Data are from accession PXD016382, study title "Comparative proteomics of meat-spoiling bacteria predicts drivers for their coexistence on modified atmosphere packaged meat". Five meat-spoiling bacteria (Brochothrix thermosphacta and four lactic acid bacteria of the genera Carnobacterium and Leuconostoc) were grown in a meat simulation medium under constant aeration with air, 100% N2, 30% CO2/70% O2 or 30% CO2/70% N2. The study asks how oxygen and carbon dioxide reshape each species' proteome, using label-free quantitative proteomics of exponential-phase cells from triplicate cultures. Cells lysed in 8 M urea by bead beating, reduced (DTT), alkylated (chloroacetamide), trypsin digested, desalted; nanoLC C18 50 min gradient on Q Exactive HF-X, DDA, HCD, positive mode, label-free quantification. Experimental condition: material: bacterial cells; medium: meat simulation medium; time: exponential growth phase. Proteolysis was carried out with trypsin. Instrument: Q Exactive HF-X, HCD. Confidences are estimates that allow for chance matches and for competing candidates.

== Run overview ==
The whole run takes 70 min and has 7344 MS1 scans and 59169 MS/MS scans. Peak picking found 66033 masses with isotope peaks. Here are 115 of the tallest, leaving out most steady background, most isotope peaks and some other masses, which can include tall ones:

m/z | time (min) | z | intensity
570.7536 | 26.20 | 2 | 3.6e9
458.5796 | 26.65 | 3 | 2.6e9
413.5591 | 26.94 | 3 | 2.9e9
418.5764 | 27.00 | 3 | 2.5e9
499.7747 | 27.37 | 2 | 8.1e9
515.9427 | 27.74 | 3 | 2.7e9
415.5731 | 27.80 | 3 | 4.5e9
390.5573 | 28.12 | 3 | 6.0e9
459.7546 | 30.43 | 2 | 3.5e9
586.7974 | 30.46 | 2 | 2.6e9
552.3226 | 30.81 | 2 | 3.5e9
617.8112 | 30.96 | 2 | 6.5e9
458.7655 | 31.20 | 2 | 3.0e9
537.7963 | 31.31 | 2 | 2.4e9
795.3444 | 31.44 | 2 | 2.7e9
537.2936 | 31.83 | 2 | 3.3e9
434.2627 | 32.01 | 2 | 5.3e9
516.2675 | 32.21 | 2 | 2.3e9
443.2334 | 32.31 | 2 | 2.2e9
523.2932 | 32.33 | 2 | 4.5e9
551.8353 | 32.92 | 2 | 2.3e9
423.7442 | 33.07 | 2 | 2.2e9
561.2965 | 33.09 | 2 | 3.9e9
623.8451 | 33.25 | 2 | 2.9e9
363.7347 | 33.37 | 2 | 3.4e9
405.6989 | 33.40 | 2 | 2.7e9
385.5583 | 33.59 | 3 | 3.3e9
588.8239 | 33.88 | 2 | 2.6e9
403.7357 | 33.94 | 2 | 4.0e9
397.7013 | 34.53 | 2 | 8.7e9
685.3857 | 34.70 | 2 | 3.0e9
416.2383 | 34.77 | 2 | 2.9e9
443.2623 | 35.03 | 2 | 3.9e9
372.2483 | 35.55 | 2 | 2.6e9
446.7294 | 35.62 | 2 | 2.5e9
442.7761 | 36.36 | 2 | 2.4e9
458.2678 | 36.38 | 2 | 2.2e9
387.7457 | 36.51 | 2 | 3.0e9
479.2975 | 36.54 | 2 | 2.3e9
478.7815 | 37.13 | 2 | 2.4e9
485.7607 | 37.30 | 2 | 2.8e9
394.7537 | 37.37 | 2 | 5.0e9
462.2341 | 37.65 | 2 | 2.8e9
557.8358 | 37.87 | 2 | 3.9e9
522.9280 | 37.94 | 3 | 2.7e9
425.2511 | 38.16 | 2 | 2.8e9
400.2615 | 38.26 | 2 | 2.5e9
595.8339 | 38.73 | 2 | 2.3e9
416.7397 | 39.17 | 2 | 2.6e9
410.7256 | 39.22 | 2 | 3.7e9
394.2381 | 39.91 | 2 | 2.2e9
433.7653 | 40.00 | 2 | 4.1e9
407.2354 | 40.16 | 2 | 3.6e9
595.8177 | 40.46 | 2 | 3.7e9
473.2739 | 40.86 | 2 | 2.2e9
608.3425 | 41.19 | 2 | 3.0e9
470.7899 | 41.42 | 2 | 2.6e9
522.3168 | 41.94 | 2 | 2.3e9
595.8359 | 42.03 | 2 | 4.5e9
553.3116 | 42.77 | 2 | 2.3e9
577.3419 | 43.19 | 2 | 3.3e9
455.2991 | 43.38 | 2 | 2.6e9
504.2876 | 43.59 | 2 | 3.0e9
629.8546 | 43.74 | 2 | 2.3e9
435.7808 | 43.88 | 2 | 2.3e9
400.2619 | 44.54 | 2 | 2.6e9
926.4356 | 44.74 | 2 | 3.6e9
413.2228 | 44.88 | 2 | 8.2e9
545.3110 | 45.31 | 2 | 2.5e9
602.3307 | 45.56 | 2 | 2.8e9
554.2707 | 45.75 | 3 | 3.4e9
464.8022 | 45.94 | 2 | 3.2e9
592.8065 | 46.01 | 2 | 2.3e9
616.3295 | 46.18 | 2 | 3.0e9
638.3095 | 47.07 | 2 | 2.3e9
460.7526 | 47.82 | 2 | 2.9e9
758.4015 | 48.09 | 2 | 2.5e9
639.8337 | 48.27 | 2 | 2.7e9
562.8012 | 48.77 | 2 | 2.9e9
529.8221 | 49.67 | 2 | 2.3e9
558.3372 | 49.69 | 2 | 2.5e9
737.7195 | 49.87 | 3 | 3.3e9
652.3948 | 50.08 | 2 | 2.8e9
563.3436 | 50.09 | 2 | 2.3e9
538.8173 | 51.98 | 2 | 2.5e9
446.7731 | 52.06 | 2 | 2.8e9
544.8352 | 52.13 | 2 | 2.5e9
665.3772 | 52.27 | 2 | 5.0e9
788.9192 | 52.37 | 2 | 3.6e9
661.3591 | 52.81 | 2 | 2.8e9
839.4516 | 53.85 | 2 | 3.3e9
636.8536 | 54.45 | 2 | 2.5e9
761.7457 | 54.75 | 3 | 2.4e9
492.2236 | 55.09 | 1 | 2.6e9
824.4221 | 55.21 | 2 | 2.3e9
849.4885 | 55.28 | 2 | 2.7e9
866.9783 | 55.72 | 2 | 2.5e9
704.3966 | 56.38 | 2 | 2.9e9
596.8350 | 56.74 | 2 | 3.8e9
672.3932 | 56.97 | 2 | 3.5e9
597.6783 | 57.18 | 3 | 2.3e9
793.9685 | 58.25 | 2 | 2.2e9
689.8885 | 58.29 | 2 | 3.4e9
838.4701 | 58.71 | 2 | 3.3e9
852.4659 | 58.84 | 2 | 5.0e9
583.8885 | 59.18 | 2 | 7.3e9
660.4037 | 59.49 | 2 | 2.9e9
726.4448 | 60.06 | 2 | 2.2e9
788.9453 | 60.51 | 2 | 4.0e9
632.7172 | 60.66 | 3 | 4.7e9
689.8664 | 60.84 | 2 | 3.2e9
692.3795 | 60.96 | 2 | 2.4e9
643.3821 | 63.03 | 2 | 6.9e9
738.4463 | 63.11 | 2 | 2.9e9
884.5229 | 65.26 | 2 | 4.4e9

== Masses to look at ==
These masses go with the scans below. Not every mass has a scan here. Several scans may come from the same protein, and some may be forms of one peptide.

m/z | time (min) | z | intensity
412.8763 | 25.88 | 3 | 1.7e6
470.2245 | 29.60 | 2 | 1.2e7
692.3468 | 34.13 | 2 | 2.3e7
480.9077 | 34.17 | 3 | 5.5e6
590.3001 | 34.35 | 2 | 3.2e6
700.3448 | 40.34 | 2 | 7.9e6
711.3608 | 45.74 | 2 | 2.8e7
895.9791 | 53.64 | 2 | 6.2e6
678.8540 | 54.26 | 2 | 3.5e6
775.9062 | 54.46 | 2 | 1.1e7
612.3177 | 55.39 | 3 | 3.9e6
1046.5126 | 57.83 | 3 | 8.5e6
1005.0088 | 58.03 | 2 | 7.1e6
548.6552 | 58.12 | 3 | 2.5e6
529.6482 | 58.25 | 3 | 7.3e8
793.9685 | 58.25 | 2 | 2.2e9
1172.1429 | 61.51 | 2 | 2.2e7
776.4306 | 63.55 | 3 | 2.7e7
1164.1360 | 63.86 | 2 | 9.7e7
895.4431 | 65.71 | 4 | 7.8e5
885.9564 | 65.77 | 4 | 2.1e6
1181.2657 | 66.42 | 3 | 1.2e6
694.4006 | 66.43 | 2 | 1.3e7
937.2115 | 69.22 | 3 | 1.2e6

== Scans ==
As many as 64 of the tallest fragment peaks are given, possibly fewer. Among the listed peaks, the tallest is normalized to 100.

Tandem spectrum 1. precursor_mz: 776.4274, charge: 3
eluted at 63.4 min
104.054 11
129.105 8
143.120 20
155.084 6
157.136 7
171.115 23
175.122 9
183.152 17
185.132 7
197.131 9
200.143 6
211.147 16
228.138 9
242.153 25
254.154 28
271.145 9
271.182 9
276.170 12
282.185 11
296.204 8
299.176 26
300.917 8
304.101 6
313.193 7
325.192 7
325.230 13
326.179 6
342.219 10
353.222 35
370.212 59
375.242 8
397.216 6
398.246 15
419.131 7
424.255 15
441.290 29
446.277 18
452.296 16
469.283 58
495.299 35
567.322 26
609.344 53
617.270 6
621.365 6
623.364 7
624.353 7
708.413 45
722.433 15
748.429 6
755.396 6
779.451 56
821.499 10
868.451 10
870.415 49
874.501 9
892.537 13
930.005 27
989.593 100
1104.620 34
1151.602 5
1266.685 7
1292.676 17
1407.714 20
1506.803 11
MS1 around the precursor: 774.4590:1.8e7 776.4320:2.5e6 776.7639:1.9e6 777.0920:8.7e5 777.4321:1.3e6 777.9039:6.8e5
Annotated peaks:
989.593 → y9
370.212 → b5
469.283 → b6
779.451 → y7
609.344 → y5
708.413 → y6
495.299 → y9++
353.222 → internal VPGV
1104.620 → y10
441.290 → a6
254.154 → internal GVP
930.005 → y18++
567.322 → internal PGVVVD
299.176 → internal VAAG
242.153 → b3
171.115 → b2
1407.714 → y13
143.120 → a2
446.277 → y4
183.152 → internal PL-CO
1292.676 → y12
211.147 → internal PL
452.296 → internal PGVVV
722.433 → b9
892.537 → y8
276.170 → y2
282.185 → internal PLA
104.054 → immonium M
342.219 → a5
821.499 → b10
228.138 → internal AGV
197.131 → internal VP
175.122 → y1
375.242 → y3
419.131 → internal DGMD
313.193 → b4
185.132 → internal LA
157.136 → internal LA-CO
325.192 → internal AGVP
623.364 → b8
155.084 → internal PG
304.101 → internal DGM
397.216 → internal DPLA
Top hit: AVAAGVPGVVVDGMDPLAVYAVTR
Posterior probability: 0.99
Protein: Pyruvate dehydrogenase E1 component subunit alpha (pdhA, A0A1D2LH44)

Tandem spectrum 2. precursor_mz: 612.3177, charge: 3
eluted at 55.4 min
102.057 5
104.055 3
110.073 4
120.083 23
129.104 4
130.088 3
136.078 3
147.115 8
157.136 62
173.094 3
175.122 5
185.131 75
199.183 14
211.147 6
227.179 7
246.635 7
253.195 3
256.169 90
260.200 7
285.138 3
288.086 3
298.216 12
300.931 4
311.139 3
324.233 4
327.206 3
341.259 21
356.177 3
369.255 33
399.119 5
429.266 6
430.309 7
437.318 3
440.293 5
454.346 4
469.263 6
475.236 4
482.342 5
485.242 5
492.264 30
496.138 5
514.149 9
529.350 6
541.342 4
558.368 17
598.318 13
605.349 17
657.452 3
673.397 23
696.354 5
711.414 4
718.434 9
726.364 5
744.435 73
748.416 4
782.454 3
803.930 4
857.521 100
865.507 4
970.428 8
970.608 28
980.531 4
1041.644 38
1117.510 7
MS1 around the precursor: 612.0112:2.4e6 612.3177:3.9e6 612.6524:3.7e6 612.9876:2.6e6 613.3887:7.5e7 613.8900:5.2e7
Annotated peaks:
492.264 → y4
120.083 → immonium F
605.349 → y5
718.434 → y6
970.428 → b8
1117.510 → b9
246.635 → y4++
469.263 → b4
102.057 → immonium E
726.364 → b6
175.122 → y1
865.507 → y7
475.236 → y4-NH3
110.073 → immonium H
980.531 → y8
356.177 → b3
285.138 → b2
136.078 → immonium Y
Top hit: HFALEQEDFILPGYR
Posterior probability: 0.99
Protein: Pyruvate dehydrogenase E1 component subunit alpha (pdhA, A0A1D2LH44)

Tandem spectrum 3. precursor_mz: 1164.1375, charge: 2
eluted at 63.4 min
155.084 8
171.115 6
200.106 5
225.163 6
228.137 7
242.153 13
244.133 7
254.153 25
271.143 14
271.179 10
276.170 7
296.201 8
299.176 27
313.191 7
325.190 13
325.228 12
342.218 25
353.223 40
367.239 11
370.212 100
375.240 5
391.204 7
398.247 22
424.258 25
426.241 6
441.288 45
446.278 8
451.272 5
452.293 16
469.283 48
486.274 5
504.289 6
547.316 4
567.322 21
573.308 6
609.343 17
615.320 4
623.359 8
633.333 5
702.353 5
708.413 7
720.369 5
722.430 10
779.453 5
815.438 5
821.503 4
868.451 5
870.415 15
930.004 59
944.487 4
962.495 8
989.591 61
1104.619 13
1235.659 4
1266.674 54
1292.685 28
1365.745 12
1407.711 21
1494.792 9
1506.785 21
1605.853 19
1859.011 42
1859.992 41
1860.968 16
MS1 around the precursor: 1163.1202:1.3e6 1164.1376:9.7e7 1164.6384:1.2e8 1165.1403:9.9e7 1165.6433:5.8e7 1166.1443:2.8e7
The same neutral mass as scan 1, in a different charge state and at about the same time. The peaks in common include scan 1's y5, y6, y7, y9, y10, y12, y13 and y18++.
Annotated peaks:
370.212 → b5
989.591 → y9
930.004 → y18++
469.283 → b6
441.288 → a6
1859.011 → y18
353.223 → internal VPGV
1292.685 → y12
299.176 → internal VAAG
254.153 → internal GVP
342.218 → a5
567.322 → internal PGVVVD
1407.711 → y13
1506.785 → y14
1605.853 → y15
609.343 → y5
452.293 → internal PGVVV
325.190 → internal AGVP
1104.619 → y10
242.153 → b3
722.430 → b9
155.084 → internal PG
446.278 → y4
623.359 → b8
276.170 → y2
708.413 → y6
228.137 → internal AGV
313.191 → b4
171.115 → b2
200.106 → internal AAG
779.453 → y7
375.240 → y3
451.272 → b6-H2O
821.503 → b10
1235.659 → y11
Top hit: AVAAGVPGVVVDGMDPLAVYAVTR
Posterior probability: 0.99
Protein: Pyruvate dehydrogenase E1 component subunit alpha (pdhA, A0A1D2LH44)

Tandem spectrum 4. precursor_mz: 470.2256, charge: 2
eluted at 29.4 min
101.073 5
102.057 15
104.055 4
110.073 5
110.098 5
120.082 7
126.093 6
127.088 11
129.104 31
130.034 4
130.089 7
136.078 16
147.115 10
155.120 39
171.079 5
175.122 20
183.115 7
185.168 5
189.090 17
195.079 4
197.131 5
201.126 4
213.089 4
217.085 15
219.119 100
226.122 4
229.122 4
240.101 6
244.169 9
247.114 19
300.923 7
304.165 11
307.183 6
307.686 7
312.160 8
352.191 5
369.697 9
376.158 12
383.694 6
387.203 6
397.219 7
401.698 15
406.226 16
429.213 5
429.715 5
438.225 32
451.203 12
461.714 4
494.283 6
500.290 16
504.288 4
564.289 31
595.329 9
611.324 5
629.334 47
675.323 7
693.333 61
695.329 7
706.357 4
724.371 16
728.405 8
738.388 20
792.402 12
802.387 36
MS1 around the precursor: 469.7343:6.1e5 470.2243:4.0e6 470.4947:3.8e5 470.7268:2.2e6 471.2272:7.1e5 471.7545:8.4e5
Annotated peaks:
219.119 → a2
693.333 → y5
629.334 → y5-CH4SO
438.225 → precursor-CH4SO++
564.289 → y4
175.122 → y1
247.114 → b2
500.290 → y4-CH4SO
102.057 → immonium E
792.402 → y6
376.158 → b3
451.203 → y3
304.165 → y2
312.160 → b3-CH4SO
728.405 → y6-CH4SO
183.115 → b2-CH4SO
675.323 → y5-H2O
387.203 → y3-CH4SO
104.055 → immonium M
461.714 → precursor-NH3++
Top hit: M(+15.99)VELM(+15.99)ER
Posterior probability: 0.99
Protein: Pyruvate dehydrogenase E1 component subunit alpha (pdhA, A0A1D2LH44)

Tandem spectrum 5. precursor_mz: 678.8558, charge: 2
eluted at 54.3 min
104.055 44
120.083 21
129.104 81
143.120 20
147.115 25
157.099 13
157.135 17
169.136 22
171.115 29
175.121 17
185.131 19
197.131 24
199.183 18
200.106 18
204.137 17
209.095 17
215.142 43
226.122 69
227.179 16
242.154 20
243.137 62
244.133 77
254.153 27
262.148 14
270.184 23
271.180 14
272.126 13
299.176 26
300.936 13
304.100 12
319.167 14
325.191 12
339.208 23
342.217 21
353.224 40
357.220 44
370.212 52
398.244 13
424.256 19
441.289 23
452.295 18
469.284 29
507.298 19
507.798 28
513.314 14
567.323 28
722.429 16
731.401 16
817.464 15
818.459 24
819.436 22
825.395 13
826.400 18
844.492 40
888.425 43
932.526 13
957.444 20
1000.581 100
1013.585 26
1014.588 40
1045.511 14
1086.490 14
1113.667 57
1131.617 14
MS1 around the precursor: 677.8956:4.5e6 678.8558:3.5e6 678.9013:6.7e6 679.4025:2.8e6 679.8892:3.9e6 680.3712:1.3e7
Compared with scan 1, this peptide measures about 970.56 Da lighter. Shared peaks include that scan's b2, b3, b5, b6 and b9.
Annotated peaks:
370.212 → b5
104.055 → immonium M
888.425 → y9
469.284 → b6
171.115 → b2
441.289 → a6
342.217 → a5
143.120 → a2
242.154 → b3
722.429 → b9
304.100 → y3-H2O
Top hit: AVAAGVPGVVVDGMD
Posterior probability: 0.70
Protein: Pyruvate dehydrogenase E1 component subunit alpha (pdhA, A0A1D2LH44), if the peptide is right

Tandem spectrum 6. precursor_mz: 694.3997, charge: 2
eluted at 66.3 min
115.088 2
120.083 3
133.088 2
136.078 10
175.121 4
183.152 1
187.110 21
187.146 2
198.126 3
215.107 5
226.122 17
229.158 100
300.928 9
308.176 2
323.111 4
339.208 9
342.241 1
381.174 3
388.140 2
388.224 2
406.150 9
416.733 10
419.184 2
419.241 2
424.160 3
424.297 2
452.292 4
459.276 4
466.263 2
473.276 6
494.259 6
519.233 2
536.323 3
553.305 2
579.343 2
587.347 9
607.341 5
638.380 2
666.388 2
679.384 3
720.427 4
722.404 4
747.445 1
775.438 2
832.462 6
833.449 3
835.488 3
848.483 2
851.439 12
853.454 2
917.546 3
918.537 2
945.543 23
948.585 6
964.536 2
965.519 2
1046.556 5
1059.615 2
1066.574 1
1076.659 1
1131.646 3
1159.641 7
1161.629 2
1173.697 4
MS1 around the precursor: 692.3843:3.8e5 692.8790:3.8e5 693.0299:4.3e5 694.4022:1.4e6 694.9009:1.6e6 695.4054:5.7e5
Annotated peaks:
229.158 → y2
187.110 → a2
226.122 → internal PQ
339.208 → internal PQL
587.347 → y10++
1159.641 → b10
494.259 → internal IWHG
948.585 → y8
215.107 → b2
1046.556 → b9
452.292 → internal PQLI
1173.697 → y10
722.404 → y6
835.488 → y7
198.126 → internal PQ-CO
536.323 → y5
381.174 → internal WHG
1131.646 → a10
775.438 → internal PQLIWH
553.305 → b5
308.176 → internal HGL
666.388 → b6
1059.615 → y9-NH3
342.241 → y3
Top hit: DVPQLIWHGLPL
Posterior probability: 0.99
Protein: Pyruvate dehydrogenase E1 component subunit alpha (pdhA, A0A1D2LH44)

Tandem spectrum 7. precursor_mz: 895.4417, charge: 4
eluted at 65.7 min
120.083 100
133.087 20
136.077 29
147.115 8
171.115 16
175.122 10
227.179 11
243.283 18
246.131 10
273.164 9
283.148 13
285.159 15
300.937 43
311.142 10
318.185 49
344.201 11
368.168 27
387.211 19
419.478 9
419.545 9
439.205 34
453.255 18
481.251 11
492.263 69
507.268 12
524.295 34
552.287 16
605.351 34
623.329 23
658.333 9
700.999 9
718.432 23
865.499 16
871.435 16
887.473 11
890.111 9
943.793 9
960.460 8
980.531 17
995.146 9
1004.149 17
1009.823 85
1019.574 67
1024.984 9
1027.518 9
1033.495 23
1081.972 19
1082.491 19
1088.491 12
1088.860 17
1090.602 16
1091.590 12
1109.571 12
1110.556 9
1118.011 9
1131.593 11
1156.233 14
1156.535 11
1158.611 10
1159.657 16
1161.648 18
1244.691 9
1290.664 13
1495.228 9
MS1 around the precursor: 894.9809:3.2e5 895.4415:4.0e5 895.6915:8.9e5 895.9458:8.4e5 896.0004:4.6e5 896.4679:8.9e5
Annotated peaks:
120.083 → immonium F
1009.823 → y27+++
492.263 → y4
318.185 → b3
605.351 → y5
439.205 → internal GFYA
524.295 → a5
136.077 → immonium Y
368.168 → internal GFY
718.432 → y6
1033.495 → y28+++
453.255 → a4
980.531 → y8
552.287 → b5
171.115 → b2
865.499 → y7
283.148 → internal FY-CO
1109.571 → y9
227.179 → internal IL
481.251 → b4
311.142 → internal FY
175.122 → y1
943.793 → y25+++
Top hit: LGFYAPTAGQEASQLATHFALEQEDFILPGYR with a calcium ion in place of two protons (+37.947 Da) (unlocalised)
Posterior probability: 0.40
Protein: Pyruvate dehydrogenase E1 component subunit alpha (pdhA, A0A1D2LH44), if the peptide is right

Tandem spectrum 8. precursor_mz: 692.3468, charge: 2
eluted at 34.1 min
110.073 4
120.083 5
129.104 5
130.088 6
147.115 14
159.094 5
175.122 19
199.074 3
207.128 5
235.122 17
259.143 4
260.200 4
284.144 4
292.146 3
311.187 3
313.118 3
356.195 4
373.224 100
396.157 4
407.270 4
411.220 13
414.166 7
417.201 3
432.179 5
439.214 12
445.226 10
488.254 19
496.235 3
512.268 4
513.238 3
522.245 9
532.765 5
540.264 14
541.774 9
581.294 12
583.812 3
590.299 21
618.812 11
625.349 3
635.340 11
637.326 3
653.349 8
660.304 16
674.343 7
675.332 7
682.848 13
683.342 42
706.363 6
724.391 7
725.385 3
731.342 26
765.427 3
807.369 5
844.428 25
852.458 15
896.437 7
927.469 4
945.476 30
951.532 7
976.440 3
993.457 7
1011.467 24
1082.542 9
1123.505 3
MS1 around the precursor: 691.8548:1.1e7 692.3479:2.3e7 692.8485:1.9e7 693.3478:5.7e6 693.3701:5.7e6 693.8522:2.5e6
Annotated peaks:
373.224 → y3
683.342 → precursor-H2O++
945.476 → y9
731.342 → y7
844.428 → y8
1011.467 → b10
590.299 → y11++
488.254 → y4
175.122 → y1
235.122 → internal PH
660.304 → y6
540.264 → b5
411.220 → a4
439.214 → b4
581.294 → y11-H2O++
618.812 → y12++
635.340 → b6-H2O
541.774 → y10++
1082.542 → y10
653.349 → b6
724.391 → b7
993.457 → b10-H2O
896.437 → b9
207.128 → internal PH-CO
532.765 → y10-H2O++
120.083 → immonium F
259.143 → y2-NH3
284.144 → b3-H2O
356.195 → y3-NH3
110.073 → immonium H
927.469 → y9-H2O
512.268 → a5
292.146 → internal GPH
Top hit: FGPHTLAGDDPTR
Posterior probability: 0.99
Protein: Pyruvate dehydrogenase E1 component subunit alpha (pdhA, A0A1D2LH44)

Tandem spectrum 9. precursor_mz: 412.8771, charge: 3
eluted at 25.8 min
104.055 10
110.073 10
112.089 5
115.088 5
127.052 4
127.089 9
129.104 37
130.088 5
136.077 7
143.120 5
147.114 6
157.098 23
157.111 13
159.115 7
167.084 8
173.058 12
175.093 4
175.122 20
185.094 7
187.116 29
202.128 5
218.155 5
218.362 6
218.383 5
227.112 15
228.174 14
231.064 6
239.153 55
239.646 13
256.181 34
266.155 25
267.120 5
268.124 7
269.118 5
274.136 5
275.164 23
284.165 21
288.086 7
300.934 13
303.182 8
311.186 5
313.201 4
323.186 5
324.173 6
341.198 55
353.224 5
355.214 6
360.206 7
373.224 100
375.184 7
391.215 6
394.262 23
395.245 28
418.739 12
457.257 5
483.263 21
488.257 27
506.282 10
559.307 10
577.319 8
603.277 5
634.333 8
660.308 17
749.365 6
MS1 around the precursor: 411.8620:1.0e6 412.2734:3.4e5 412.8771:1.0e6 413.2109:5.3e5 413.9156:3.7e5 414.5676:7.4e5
Against scan 8, the neutral mass is about 147.07 Da lighter. Shared peaks include scan 8's y1, y3 and y6. Moved by the same mass: that scan's b6 to 506.282 (b5 here), b7 to 577.319 (b6 here), b9 to 749.365 (b8 here).
Annotated peaks:
373.224 → y3
187.116 → y3++
488.257 → b5-H2O
175.122 → y1
660.308 → y6
157.111 → y1-H2O
110.073 → immonium H
559.307 → b6-H2O
506.282 → b5
127.089 → a2
634.333 → b7
577.319 → b6
375.184 → b8++
288.086 → internal GDD
749.365 → b8
355.214 → y3-H2O
112.089 → immonium R-NH3
603.277 → y5
274.136 → b3-H2O
Top hit: GPHTLAGDDPTR
Posterior probability: 0.99
Protein: Pyruvate dehydrogenase E1 component subunit alpha (pdhA, A0A1D2LH44)

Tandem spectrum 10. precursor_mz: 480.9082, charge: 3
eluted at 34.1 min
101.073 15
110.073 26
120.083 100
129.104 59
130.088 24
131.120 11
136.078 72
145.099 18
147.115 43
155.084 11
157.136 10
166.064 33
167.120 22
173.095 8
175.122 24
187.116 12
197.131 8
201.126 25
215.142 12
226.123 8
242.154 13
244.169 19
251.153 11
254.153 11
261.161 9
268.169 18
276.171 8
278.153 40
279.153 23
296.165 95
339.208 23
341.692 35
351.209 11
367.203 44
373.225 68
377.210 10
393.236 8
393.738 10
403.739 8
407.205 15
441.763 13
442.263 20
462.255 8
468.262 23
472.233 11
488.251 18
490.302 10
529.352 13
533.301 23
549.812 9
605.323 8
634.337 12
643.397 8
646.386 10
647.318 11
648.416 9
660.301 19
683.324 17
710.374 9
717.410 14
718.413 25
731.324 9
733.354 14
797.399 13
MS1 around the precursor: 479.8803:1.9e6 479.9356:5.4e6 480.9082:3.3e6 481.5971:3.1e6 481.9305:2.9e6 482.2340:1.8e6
Compared with scan 8, this peptide measures about 57.02 Da heavier. Recurring here: scan 8's y1, y3, y4 and y6. Shifted by that mass, divided by the ion's charge: that scan's b6 to 710.374, y12++ to 647.318.
Annotated peaks:
120.083 → immonium F
373.225 → y3
110.073 → immonium H
175.122 → y1
660.301 → y6
488.251 → y4
242.154 → internal LAG
634.337 → internal PH(+57.02)TLAG
187.116 → y3++
647.318 → y12++
710.374 → b6
276.171 → y2
Top hit: FGPH(+57.02)TLAGDDPTR
Posterior probability: 0.50
Other candidates: (+57.02)-FGPHTLAGDDPTR, probability 0.20
Protein: Pyruvate dehydrogenase E1 component subunit alpha (pdhA, A0A1D2LH44), if the peptide is right

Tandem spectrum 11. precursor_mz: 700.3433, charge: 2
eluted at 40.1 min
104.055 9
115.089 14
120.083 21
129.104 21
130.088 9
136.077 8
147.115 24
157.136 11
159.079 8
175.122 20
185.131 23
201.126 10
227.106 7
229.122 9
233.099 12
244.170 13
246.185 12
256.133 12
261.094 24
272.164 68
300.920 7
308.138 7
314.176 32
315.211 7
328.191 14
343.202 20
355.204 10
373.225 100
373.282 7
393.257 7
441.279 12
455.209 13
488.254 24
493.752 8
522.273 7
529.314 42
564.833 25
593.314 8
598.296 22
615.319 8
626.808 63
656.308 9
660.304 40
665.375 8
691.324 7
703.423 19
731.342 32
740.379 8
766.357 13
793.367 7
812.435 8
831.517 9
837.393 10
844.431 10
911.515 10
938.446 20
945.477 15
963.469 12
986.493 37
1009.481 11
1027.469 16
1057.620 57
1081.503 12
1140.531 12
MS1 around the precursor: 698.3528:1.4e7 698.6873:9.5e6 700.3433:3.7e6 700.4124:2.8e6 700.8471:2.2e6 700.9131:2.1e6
Compared with scan 8, this peptide measures about 15.99 Da heavier. Shared peaks include that scan's y1, y3, y4, y6, y7, y8 and y9. Moved by the same mass, divided by the ion's charge: that scan's b4 to 455.209, b7 to 740.379, b10 to 1027.469, y11++ to 598.296, y12++ to 626.808.
Annotated peaks:
373.225 → y3
626.808 → y12++
660.304 → y6
731.342 → y7
488.254 → y4
598.296 → y11++
120.083 → immonium F
175.122 → y1
343.202 → internal TLAG
1027.469 → b10
945.477 → y9
455.209 → b4
1081.503 → y10-NH3
844.431 → y8
740.379 → b7
593.314 → internal PH(+15.99)TLAG
308.138 → internal GPH(+15.99)
Top hit: FGPH(+15.99)TLAGDDPTR
Posterior probability: 0.55
Other candidates: FGP(+15.99)HTLAGDDPTR, probability 0.15
Protein: Pyruvate dehydrogenase E1 component subunit alpha (pdhA, A0A1D2LH44), if the peptide is right

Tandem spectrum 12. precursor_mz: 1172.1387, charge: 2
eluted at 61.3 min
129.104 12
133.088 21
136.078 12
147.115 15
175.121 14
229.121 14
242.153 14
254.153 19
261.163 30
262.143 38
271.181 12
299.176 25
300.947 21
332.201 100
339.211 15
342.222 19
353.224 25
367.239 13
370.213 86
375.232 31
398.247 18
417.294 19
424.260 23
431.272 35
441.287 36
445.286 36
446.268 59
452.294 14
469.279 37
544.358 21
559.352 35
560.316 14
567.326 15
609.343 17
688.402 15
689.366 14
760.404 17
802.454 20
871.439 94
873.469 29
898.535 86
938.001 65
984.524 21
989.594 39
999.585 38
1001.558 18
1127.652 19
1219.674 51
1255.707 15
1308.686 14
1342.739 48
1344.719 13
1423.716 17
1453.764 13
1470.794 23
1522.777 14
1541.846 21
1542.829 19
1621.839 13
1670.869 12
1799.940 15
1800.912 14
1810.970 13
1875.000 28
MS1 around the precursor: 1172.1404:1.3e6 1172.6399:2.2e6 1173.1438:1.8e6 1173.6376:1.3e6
Annotated peaks:
332.201 → b3
898.535 → y8
446.268 → y4
1342.739 → y12
999.585 → y9
262.143 → y2
445.286 → b4
559.352 → y5
431.272 → internal FALV
375.232 → y3
261.163 → b2
1470.794 → y13
544.358 → b5
984.524 → b9-NH3
1541.846 → y14
417.294 → a4
1127.652 → y10
147.115 → y1
1799.940 → y16
688.402 → y6
1255.707 → y11
1453.764 → y13-NH3
1670.869 → y15
129.104 → y1-H2O
Top hit: IFALVEEAQSQQTPLELAIDK
Posterior probability: 0.90
Protein: Probable cadmium-transporting ATPase (CNY62_07140, A0A1D2KXA6)

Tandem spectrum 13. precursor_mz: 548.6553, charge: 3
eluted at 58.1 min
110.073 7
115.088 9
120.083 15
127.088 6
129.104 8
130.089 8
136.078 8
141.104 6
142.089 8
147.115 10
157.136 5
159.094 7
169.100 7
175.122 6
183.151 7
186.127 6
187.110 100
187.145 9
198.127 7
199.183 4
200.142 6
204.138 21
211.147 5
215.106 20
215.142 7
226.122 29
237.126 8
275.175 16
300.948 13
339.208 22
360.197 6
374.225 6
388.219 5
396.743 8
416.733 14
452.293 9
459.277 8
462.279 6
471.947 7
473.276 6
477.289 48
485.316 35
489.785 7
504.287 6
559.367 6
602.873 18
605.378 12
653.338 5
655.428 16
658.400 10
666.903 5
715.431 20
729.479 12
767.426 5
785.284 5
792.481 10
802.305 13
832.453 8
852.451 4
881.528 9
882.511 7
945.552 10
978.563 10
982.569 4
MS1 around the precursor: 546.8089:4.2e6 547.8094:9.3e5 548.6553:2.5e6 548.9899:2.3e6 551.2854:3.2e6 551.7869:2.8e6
Annotated peaks: nothing assigned
Top hit: unidentified

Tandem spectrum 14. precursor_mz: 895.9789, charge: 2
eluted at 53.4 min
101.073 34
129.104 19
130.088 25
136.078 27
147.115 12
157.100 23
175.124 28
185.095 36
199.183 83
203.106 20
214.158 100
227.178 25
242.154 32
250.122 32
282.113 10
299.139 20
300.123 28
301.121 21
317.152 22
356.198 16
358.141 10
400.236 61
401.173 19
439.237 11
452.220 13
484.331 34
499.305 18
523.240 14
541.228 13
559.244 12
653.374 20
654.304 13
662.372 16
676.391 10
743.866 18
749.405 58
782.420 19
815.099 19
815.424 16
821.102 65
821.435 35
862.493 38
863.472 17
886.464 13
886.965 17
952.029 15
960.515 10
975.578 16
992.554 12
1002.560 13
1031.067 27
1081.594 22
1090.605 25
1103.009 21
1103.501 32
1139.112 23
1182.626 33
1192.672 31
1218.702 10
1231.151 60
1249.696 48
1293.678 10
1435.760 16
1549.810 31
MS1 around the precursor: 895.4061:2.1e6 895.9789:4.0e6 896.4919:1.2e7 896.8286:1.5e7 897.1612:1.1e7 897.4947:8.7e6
Annotated peaks:
214.158 → a2
1249.696 → y11
101.073 → a1
242.154 → b2
1549.810 → y14
1192.672 → y10
175.124 → y1
136.078 → immonium Y
301.121 → internal NGE
653.374 → y5
782.420 → y6
886.965 → precursor-H2O++
1435.760 → y13
356.198 → b3
439.237 → y3
358.141 → internal NGEG
Top hit: (+57.02)-AINGEGPTVIETLTYR
Posterior probability: 0.35
Protein: Pyruvate dehydrogenase E1 component subunit alpha (pdhA, A0A1D2LH44), if the peptide is right

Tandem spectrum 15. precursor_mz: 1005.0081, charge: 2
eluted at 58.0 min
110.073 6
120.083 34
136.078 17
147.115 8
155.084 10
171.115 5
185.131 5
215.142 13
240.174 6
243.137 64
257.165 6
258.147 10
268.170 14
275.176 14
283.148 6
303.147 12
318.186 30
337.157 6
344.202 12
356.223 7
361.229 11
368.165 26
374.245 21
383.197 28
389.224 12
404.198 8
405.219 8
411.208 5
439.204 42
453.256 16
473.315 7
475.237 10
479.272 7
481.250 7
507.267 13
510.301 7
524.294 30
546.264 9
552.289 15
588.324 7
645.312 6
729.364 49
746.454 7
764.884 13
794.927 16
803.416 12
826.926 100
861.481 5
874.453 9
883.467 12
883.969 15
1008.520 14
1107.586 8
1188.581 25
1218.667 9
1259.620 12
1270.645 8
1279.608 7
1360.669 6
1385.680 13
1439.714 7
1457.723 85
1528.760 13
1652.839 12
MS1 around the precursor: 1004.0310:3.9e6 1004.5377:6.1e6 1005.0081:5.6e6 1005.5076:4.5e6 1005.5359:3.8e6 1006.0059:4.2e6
Annotated peaks:
1457.723 → y14
729.364 → y14++
439.204 → internal GFYA
120.083 → immonium F
318.186 → b3
524.294 → a5
368.165 → internal GFY
1188.581 → y11
136.078 → immonium Y
453.256 → a4
552.289 → b5
764.884 → y15++
1528.760 → y15
303.147 → y2
1259.620 → y12
803.416 → y7
475.237 → y4
874.453 → y8
404.198 → y3
1439.714 → y14-H2O
481.250 → b4
588.324 → y5
1360.669 → y13
110.073 → immonium H
171.115 → b2
Top hit: LGFYAPTAGQEASQLATHF
Posterior probability: 0.99
Protein: Pyruvate dehydrogenase E1 component subunit alpha (pdhA, A0A1D2LH44)

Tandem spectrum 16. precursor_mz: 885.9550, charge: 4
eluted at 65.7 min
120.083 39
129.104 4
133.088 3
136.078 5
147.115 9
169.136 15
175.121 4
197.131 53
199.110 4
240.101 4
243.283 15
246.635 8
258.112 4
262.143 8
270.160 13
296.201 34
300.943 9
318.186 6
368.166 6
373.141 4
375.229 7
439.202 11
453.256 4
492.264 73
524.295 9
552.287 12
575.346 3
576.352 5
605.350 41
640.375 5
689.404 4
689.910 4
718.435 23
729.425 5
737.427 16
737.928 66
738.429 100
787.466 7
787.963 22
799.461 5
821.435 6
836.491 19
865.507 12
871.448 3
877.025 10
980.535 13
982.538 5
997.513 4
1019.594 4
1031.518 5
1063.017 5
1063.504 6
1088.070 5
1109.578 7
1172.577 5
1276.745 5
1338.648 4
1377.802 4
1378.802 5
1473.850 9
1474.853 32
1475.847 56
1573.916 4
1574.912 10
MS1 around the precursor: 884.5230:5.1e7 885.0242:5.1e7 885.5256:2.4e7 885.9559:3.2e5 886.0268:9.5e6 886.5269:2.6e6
Relative to scan 2, the neutral mass is about 1705.86 Da heavier. Recurring here: scan 2's y1, y4, y4++, y5, y6, y7 and y8.
Annotated peaks:
492.264 → y4
605.350 → y5
120.083 → immonium F
718.435 → y6
980.535 → y8
865.507 → y7
552.287 → b5
439.202 → internal GFYA
524.295 → a5
246.635 → y4++
1109.578 → y9
318.186 → b3
821.435 → b8
368.166 → internal GFY
1031.518 → b20++
136.078 → immonium Y
1088.070 → b21++
373.141 → internal QED
1338.648 → b25++
175.121 → y1
Top hit: LGFYAPTAGQEASQLATHFALEQEDFILPGYR
Posterior probability: 0.90
Protein: Pyruvate dehydrogenase E1 component subunit alpha (pdhA, A0A1D2LH44)

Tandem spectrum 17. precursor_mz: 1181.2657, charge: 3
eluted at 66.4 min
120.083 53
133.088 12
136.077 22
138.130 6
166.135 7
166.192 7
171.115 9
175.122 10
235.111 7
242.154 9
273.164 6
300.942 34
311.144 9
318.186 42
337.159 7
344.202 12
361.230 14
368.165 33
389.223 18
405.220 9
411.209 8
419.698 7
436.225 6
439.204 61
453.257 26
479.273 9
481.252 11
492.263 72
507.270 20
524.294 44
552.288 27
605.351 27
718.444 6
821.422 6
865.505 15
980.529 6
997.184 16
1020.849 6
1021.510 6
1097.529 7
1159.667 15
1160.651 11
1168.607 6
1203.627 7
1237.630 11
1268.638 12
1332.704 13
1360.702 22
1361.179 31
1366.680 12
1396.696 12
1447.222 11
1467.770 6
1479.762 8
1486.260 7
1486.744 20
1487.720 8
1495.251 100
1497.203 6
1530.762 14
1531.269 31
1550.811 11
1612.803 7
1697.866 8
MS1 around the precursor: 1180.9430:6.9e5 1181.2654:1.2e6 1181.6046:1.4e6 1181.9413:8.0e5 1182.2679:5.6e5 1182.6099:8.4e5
Against scan 16, this peptide measures about 0.98 Da heavier. Shared peaks include scan 16's b3, b5, b8, y1, y4, y5, y7 and y8.
Annotated peaks:
492.263 → y4
439.204 → internal GFYA
120.083 → immonium F
524.294 → a5
318.186 → b3
368.165 → internal GFY
1361.179 → y24++
1531.269 → y28++
605.351 → y5
552.288 → b5
453.257 → a4
136.077 → immonium Y
1486.744 → y27-H2O++
865.505 → y7
1366.680 → y11
1268.638 → y22++
1396.696 → y25++
481.252 → b4
1237.630 → y10
1550.811 → y13
1447.222 → y26++
175.122 → y1
171.115 → b2
311.144 → internal FY
1697.866 → y14
1479.762 → y12
1612.803 → y29++
235.111 → internal YA
980.529 → y8
1168.607 → y20++
821.422 → b8
Top hit: LGFYAPTAGQEASQ(+0.98)LATHFALEQEDFILPGYR
Posterior probability: 0.70
Other candidates: LGFYAPTAGQ(+0.98)EASQLATHFALEQEDFILPGYR, probability 0.20
Protein: Pyruvate dehydrogenase E1 component subunit alpha (pdhA, A0A1D2LH44)

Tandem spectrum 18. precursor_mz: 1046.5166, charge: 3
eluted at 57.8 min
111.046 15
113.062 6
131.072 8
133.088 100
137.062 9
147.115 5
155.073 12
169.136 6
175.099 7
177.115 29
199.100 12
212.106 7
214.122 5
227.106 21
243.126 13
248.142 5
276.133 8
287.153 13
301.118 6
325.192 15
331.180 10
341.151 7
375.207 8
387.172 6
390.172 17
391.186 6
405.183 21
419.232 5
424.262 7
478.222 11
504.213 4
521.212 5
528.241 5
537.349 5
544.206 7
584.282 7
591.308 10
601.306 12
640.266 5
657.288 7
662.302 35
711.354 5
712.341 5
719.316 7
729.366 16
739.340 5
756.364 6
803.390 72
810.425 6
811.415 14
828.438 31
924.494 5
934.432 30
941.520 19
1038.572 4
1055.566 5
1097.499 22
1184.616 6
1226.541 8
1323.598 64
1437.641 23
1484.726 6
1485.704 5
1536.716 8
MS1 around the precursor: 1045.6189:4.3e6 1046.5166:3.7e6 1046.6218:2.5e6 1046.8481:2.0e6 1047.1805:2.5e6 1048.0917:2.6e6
Annotated peaks:
803.390 → y7
828.438 → b7
934.432 → y8
1097.499 → y9
405.183 → b3
941.520 → b8
729.366 → b6
325.192 → internal PVQ
811.415 → b7-NH3
287.153 → y5-H2O++
601.306 → b5
478.222 → y4
591.308 → y5
1226.541 → y10
584.282 → b5-NH3
424.262 → internal PVQV
387.172 → b3-H2O
810.425 → b7-H2O
1184.616 → b10
391.186 → y3
1484.726 → b13
301.118 → internal ENG
711.354 → b6-H2O
528.241 → internal PDLSD
1055.566 → b9
924.494 → b8-NH3
712.341 → b6-NH3
521.212 → internal EYMP
537.349 → internal PVQVL
248.142 → a2
147.115 → y1
Top hit: QFEPVQVLNENGEVVNP(+15.99)EYMPDLSDEK isolated at M+2
Posterior probability: 0.90
Protein: Pyruvate dehydrogenase E1 component subunit alpha (pdhA, A0A1D2LH44)

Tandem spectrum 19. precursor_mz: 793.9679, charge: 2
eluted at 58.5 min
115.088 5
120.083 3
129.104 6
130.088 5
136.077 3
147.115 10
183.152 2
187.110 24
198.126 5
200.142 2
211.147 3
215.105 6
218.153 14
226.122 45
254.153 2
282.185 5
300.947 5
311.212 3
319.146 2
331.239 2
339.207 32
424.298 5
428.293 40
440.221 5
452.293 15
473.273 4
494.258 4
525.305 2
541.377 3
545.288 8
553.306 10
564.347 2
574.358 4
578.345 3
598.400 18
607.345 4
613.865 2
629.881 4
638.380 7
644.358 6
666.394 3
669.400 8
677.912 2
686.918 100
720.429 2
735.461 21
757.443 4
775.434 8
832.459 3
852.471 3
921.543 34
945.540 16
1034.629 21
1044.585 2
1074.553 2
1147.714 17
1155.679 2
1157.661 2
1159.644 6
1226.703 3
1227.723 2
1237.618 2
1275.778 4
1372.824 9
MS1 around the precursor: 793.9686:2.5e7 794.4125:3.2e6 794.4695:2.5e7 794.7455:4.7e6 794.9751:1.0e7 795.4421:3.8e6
Relative to scan 6, the neutral mass is about 199.14 Da heavier. Shared peaks include that scan's b2, b5, b6 and b10. Moved by the same mass: scan 6's y2 to 428.293 (y4 here), y3 to 541.377 (y5 here), y5 to 735.461 (y7 here), y6 to 921.543 (y8 here), y7 to 1034.629 (y9 here).
Annotated peaks:
686.918 → y12++
226.122 → internal PQ
428.293 → y4
921.543 → y8
339.207 → internal PQL
187.110 → a2
1034.629 → y9
735.461 → y7
598.400 → y6
1147.714 → y10
452.293 → internal PQLI
218.153 → y2
553.306 → b5
147.115 → y1
1372.824 → y12
775.434 → internal PQLIWH
638.380 → internal PQLIW
129.104 → y1-H2O
1159.644 → b10
215.105 → b2
198.126 → internal PQ-CO
282.185 → internal PLA
130.088 → y1-NH3
440.221 → b4
574.358 → y10++
494.258 → internal IWHG
629.881 → y11-NH3++
1275.778 → y11
666.394 → b6
541.377 → y5
211.147 → internal LP
852.471 → b7
200.142 → y2-H2O
183.152 → internal LP-CO
331.239 → y3
Top hit: DVPQLIWHGLPLAK
Posterior probability: 0.99
Protein: Pyruvate dehydrogenase E1 component subunit alpha (pdhA, A0A1D2LH44)

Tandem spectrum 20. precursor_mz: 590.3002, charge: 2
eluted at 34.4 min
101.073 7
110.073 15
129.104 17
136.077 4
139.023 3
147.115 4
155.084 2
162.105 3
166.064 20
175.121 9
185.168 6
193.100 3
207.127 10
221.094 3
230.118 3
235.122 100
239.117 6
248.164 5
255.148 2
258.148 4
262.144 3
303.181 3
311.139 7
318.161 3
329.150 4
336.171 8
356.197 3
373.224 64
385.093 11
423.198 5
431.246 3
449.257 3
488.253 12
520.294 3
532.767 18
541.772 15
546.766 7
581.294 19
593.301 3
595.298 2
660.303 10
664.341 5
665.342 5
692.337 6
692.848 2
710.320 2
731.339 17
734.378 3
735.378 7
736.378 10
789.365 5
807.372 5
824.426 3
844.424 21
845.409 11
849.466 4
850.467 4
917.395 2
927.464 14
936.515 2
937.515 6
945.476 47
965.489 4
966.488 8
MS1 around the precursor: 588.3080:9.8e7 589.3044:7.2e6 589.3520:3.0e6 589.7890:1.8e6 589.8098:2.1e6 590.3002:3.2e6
Relative to scan 9, this peptide measures about 57.02 Da lighter. Shared peaks include that scan's y1, y3 and y6. Shifted by that mass: scan 9's b5 to 449.257 (b4 here), b6 to 520.294 (b5 here).
Annotated peaks:
235.122 → b2
373.224 → y3
945.476 → y9
844.424 → y8
581.294 → precursor-H2O++
532.767 → y10-H2O++
731.339 → y7
110.073 → immonium H
541.772 → y10++
927.464 → y9-H2O
488.253 → y4
660.303 → y6
207.127 → a2
175.121 → y1
336.171 → b3
239.117 → internal HT
807.372 → b8
789.365 → b8-H2O
520.294 → b5
356.197 → y3-NH3
318.161 → b3-H2O
431.246 → b4-H2O
449.257 → b4
Top hit: PHTLAGDDPTR
Posterior probability: 0.99
Protein: Pyruvate dehydrogenase E1 component subunit alpha (pdhA, A0A1D2LH44)

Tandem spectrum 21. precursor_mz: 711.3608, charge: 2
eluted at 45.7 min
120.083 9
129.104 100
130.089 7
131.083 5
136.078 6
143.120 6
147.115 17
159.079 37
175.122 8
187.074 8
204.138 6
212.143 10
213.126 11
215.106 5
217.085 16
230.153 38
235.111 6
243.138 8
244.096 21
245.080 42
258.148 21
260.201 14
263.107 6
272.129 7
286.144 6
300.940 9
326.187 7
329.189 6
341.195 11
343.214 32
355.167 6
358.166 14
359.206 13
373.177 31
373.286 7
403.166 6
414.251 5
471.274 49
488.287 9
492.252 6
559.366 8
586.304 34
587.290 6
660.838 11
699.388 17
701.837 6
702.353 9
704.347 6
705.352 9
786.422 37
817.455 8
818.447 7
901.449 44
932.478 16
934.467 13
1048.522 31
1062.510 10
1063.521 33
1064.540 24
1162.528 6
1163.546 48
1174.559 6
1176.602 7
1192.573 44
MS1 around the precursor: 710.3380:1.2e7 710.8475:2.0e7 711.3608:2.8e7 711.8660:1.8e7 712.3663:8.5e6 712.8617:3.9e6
Annotated peaks:
129.104 → y1-H2O
1192.573 → y9
230.153 → b2
1063.521 → y8
147.115 → y1
932.478 → y7
260.201 → y2
660.838 → y10++
213.126 → b2-NH3
212.143 → b2-H2O
702.353 → precursor-H2O++
559.366 → y4
817.455 → y6
373.286 → y3
130.089 → y1-NH3
1174.559 → y9-H2O
1162.528 → b9
Top hit: TKEMDEEWLLK
Posterior probability: 0.99
Protein: Pyruvate dehydrogenase E1 component subunit alpha (pdhA, A0A1D2LH44)
Probably co-isolated: TGVDFDSLDGAPAR (2+, m/z 710.85): b2 159.079, y1 175.122, b3 258.148, y3 343.214, b4 373.177, y4 414.251, y5 471.274, y6 586.304, y7 699.388, y8 786.422, y9 901.449, y10 1048.522, y11 1163.546

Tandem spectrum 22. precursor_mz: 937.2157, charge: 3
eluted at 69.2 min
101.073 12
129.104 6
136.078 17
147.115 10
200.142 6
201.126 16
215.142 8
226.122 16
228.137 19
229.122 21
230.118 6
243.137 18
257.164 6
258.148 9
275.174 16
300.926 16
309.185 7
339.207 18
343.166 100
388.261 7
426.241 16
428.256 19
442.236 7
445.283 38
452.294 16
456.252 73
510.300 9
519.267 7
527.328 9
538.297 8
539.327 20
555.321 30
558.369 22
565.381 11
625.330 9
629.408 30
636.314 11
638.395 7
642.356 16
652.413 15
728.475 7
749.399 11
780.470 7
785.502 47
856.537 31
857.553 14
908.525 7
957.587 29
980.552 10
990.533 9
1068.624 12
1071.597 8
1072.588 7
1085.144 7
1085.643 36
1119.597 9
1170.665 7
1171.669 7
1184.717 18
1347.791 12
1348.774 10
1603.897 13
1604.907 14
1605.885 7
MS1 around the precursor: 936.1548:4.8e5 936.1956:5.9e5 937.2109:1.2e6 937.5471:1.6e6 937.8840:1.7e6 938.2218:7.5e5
Annotated peaks:
343.166 → b3
456.252 → b4
785.502 → y8
445.283 → y4
1085.643 → y11
856.537 → y9
629.408 → y6
555.321 → b5
957.587 → y10
558.369 → y5
229.122 → b2
428.256 → y4-NH3
228.137 → internal LN
1184.717 → y12
339.207 → internal PQI
136.078 → immonium Y
201.126 → a2
275.174 → y2
426.241 → internal SPQI
226.122 → internal PQ
642.356 → b6
452.294 → internal PQII
1604.907 → y16 M+1
1603.897 → y16
1068.624 → y11-NH3
1347.791 → y26++
101.073 → immonium Q
565.381 → internal PQIII
147.115 → y1
980.552 → b9
625.330 → b6-NH3
258.148 → y2-NH3
527.328 → a5
538.297 → b5-NH3
388.261 → y3
728.475 → y7
519.267 → internal QYVQ
200.142 → internal LN-CO
257.164 → y2-H2O
230.118 → internal QT
129.104 → y1-H2O
Top hit: DLNLVSPQIIIGAQYVQTAGVALGIQK
Posterior probability: 0.99
Protein: Pyruvate dehydrogenase E1 component subunit alpha (pdhA, A0A1D2LH44)

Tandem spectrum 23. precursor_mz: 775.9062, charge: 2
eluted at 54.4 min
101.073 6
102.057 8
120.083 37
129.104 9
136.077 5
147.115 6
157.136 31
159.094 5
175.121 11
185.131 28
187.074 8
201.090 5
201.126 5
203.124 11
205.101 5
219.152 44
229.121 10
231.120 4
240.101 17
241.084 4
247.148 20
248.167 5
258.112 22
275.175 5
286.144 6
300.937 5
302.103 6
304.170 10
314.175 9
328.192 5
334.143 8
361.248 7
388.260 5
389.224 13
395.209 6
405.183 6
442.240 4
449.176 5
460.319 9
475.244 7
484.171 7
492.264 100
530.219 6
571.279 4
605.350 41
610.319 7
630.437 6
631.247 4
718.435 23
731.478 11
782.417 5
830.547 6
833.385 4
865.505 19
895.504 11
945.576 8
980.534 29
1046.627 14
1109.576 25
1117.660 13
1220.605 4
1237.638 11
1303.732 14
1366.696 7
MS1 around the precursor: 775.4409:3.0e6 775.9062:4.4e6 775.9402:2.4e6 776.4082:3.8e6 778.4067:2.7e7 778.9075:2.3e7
Relative to scan 2, this peptide measures about 284.13 Da lighter. Recurring here: that scan's y1, y4, y5, y6, y7 and y8. Shifted by that mass: that scan's b4 to 185.131 (b2 here), b6 to 442.240 (b4 here), b9 to 833.385 (b7 here).
Annotated peaks:
492.264 → y4
605.350 → y5
120.083 → immonium F
157.136 → a2
980.534 → y8
185.131 → b2
1109.576 → y9
718.435 → y6
258.112 → internal EQ
865.505 → y7
240.101 → internal EQ-H2O
1237.638 → y10
175.121 → y1
314.175 → b3
102.057 → immonium E
610.319 → y10-H2O++
101.073 → immonium Q
395.209 → y3
136.077 → immonium Y
442.240 → b4
571.279 → b5
833.385 → b7
1220.605 → y10-NH3
Top hit: ALEQEDFILPGYR
Posterior probability: 0.99
Protein: Pyruvate dehydrogenase E1 component subunit alpha (pdhA, A0A1D2LH44)

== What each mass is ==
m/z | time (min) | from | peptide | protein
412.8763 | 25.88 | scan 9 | GPHTLAGDDPTR | pdhA
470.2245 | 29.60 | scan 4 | M(+15.99)VELM(+15.99)ER | pdhA
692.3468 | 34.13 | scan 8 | FGPHTLAGDDPTR | pdhA
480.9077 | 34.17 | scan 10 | FGPH(+57.02)TLAGDDPTR (uncertain) | pdhA, if the peptide is right
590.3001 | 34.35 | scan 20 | PHTLAGDDPTR | pdhA
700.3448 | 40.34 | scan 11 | FGPH(+15.99)TLAGDDPTR (uncertain) | pdhA, if the peptide is right
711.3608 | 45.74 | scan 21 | TKEMDEEWLLK | pdhA
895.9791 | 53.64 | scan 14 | (+57.02)-AINGEGPTVIETLTYR (only a guess) | pdhA, if the peptide is right
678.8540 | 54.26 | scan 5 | AVAAGVPGVVVDGMD (uncertain) | pdhA, if the peptide is right
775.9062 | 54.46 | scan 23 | ALEQEDFILPGYR | pdhA
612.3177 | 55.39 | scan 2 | HFALEQEDFILPGYR | pdhA
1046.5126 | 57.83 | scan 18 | QFEPVQVLNENGEVVNP(+15.99)EYMPDLSDEK isolated at M+2 | pdhA
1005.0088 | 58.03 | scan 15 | LGFYAPTAGQEASQLATHF | pdhA
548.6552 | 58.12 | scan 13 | unassigned | -
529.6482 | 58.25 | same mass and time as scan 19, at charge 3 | DVPQLIWHGLPLAK | pdhA
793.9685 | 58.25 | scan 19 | DVPQLIWHGLPLAK | pdhA
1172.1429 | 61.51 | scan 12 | IFALVEEAQSQQTPLELAIDK | Probable cadmium-transporting ATPase (A0A1D2KXA6)
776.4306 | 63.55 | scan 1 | AVAAGVPGVVVDGMDPLAVYAVTR | pdhA
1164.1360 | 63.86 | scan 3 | AVAAGVPGVVVDGMDPLAVYAVTR | pdhA
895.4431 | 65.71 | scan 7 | LGFYAPTAGQEASQLATHFALEQEDFILPGYR + a calcium ion in place of two protons (+37.947 Da) (site open) (only a guess) | pdhA, if the peptide is right
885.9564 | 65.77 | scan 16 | LGFYAPTAGQEASQLATHFALEQEDFILPGYR | pdhA
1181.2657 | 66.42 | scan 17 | LGFYAPTAGQEASQ(+0.98)LATHFALEQEDFILPGYR (site uncertain) | pdhA
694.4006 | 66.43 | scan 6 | DVPQLIWHGLPL | pdhA
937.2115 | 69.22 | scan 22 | DLNLVSPQIIIGAQYVQTAGVALGIQK | pdhA

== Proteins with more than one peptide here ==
- Scans 1, 2, 3, 4, 6, 8, 9, 15, 16, 17, 18, 19, 20, 21, 22 and 23: 14 peptides of Pyruvate dehydrogenase E1 component subunit alpha (pdhA, A0A1D2LH44). These scans cover residues 22-55, 75-120, 137-163, 226-249, 271-283 and 286-296 of its 371 residues. Scans 5, 7, 10, 11 and 14 may belong here too.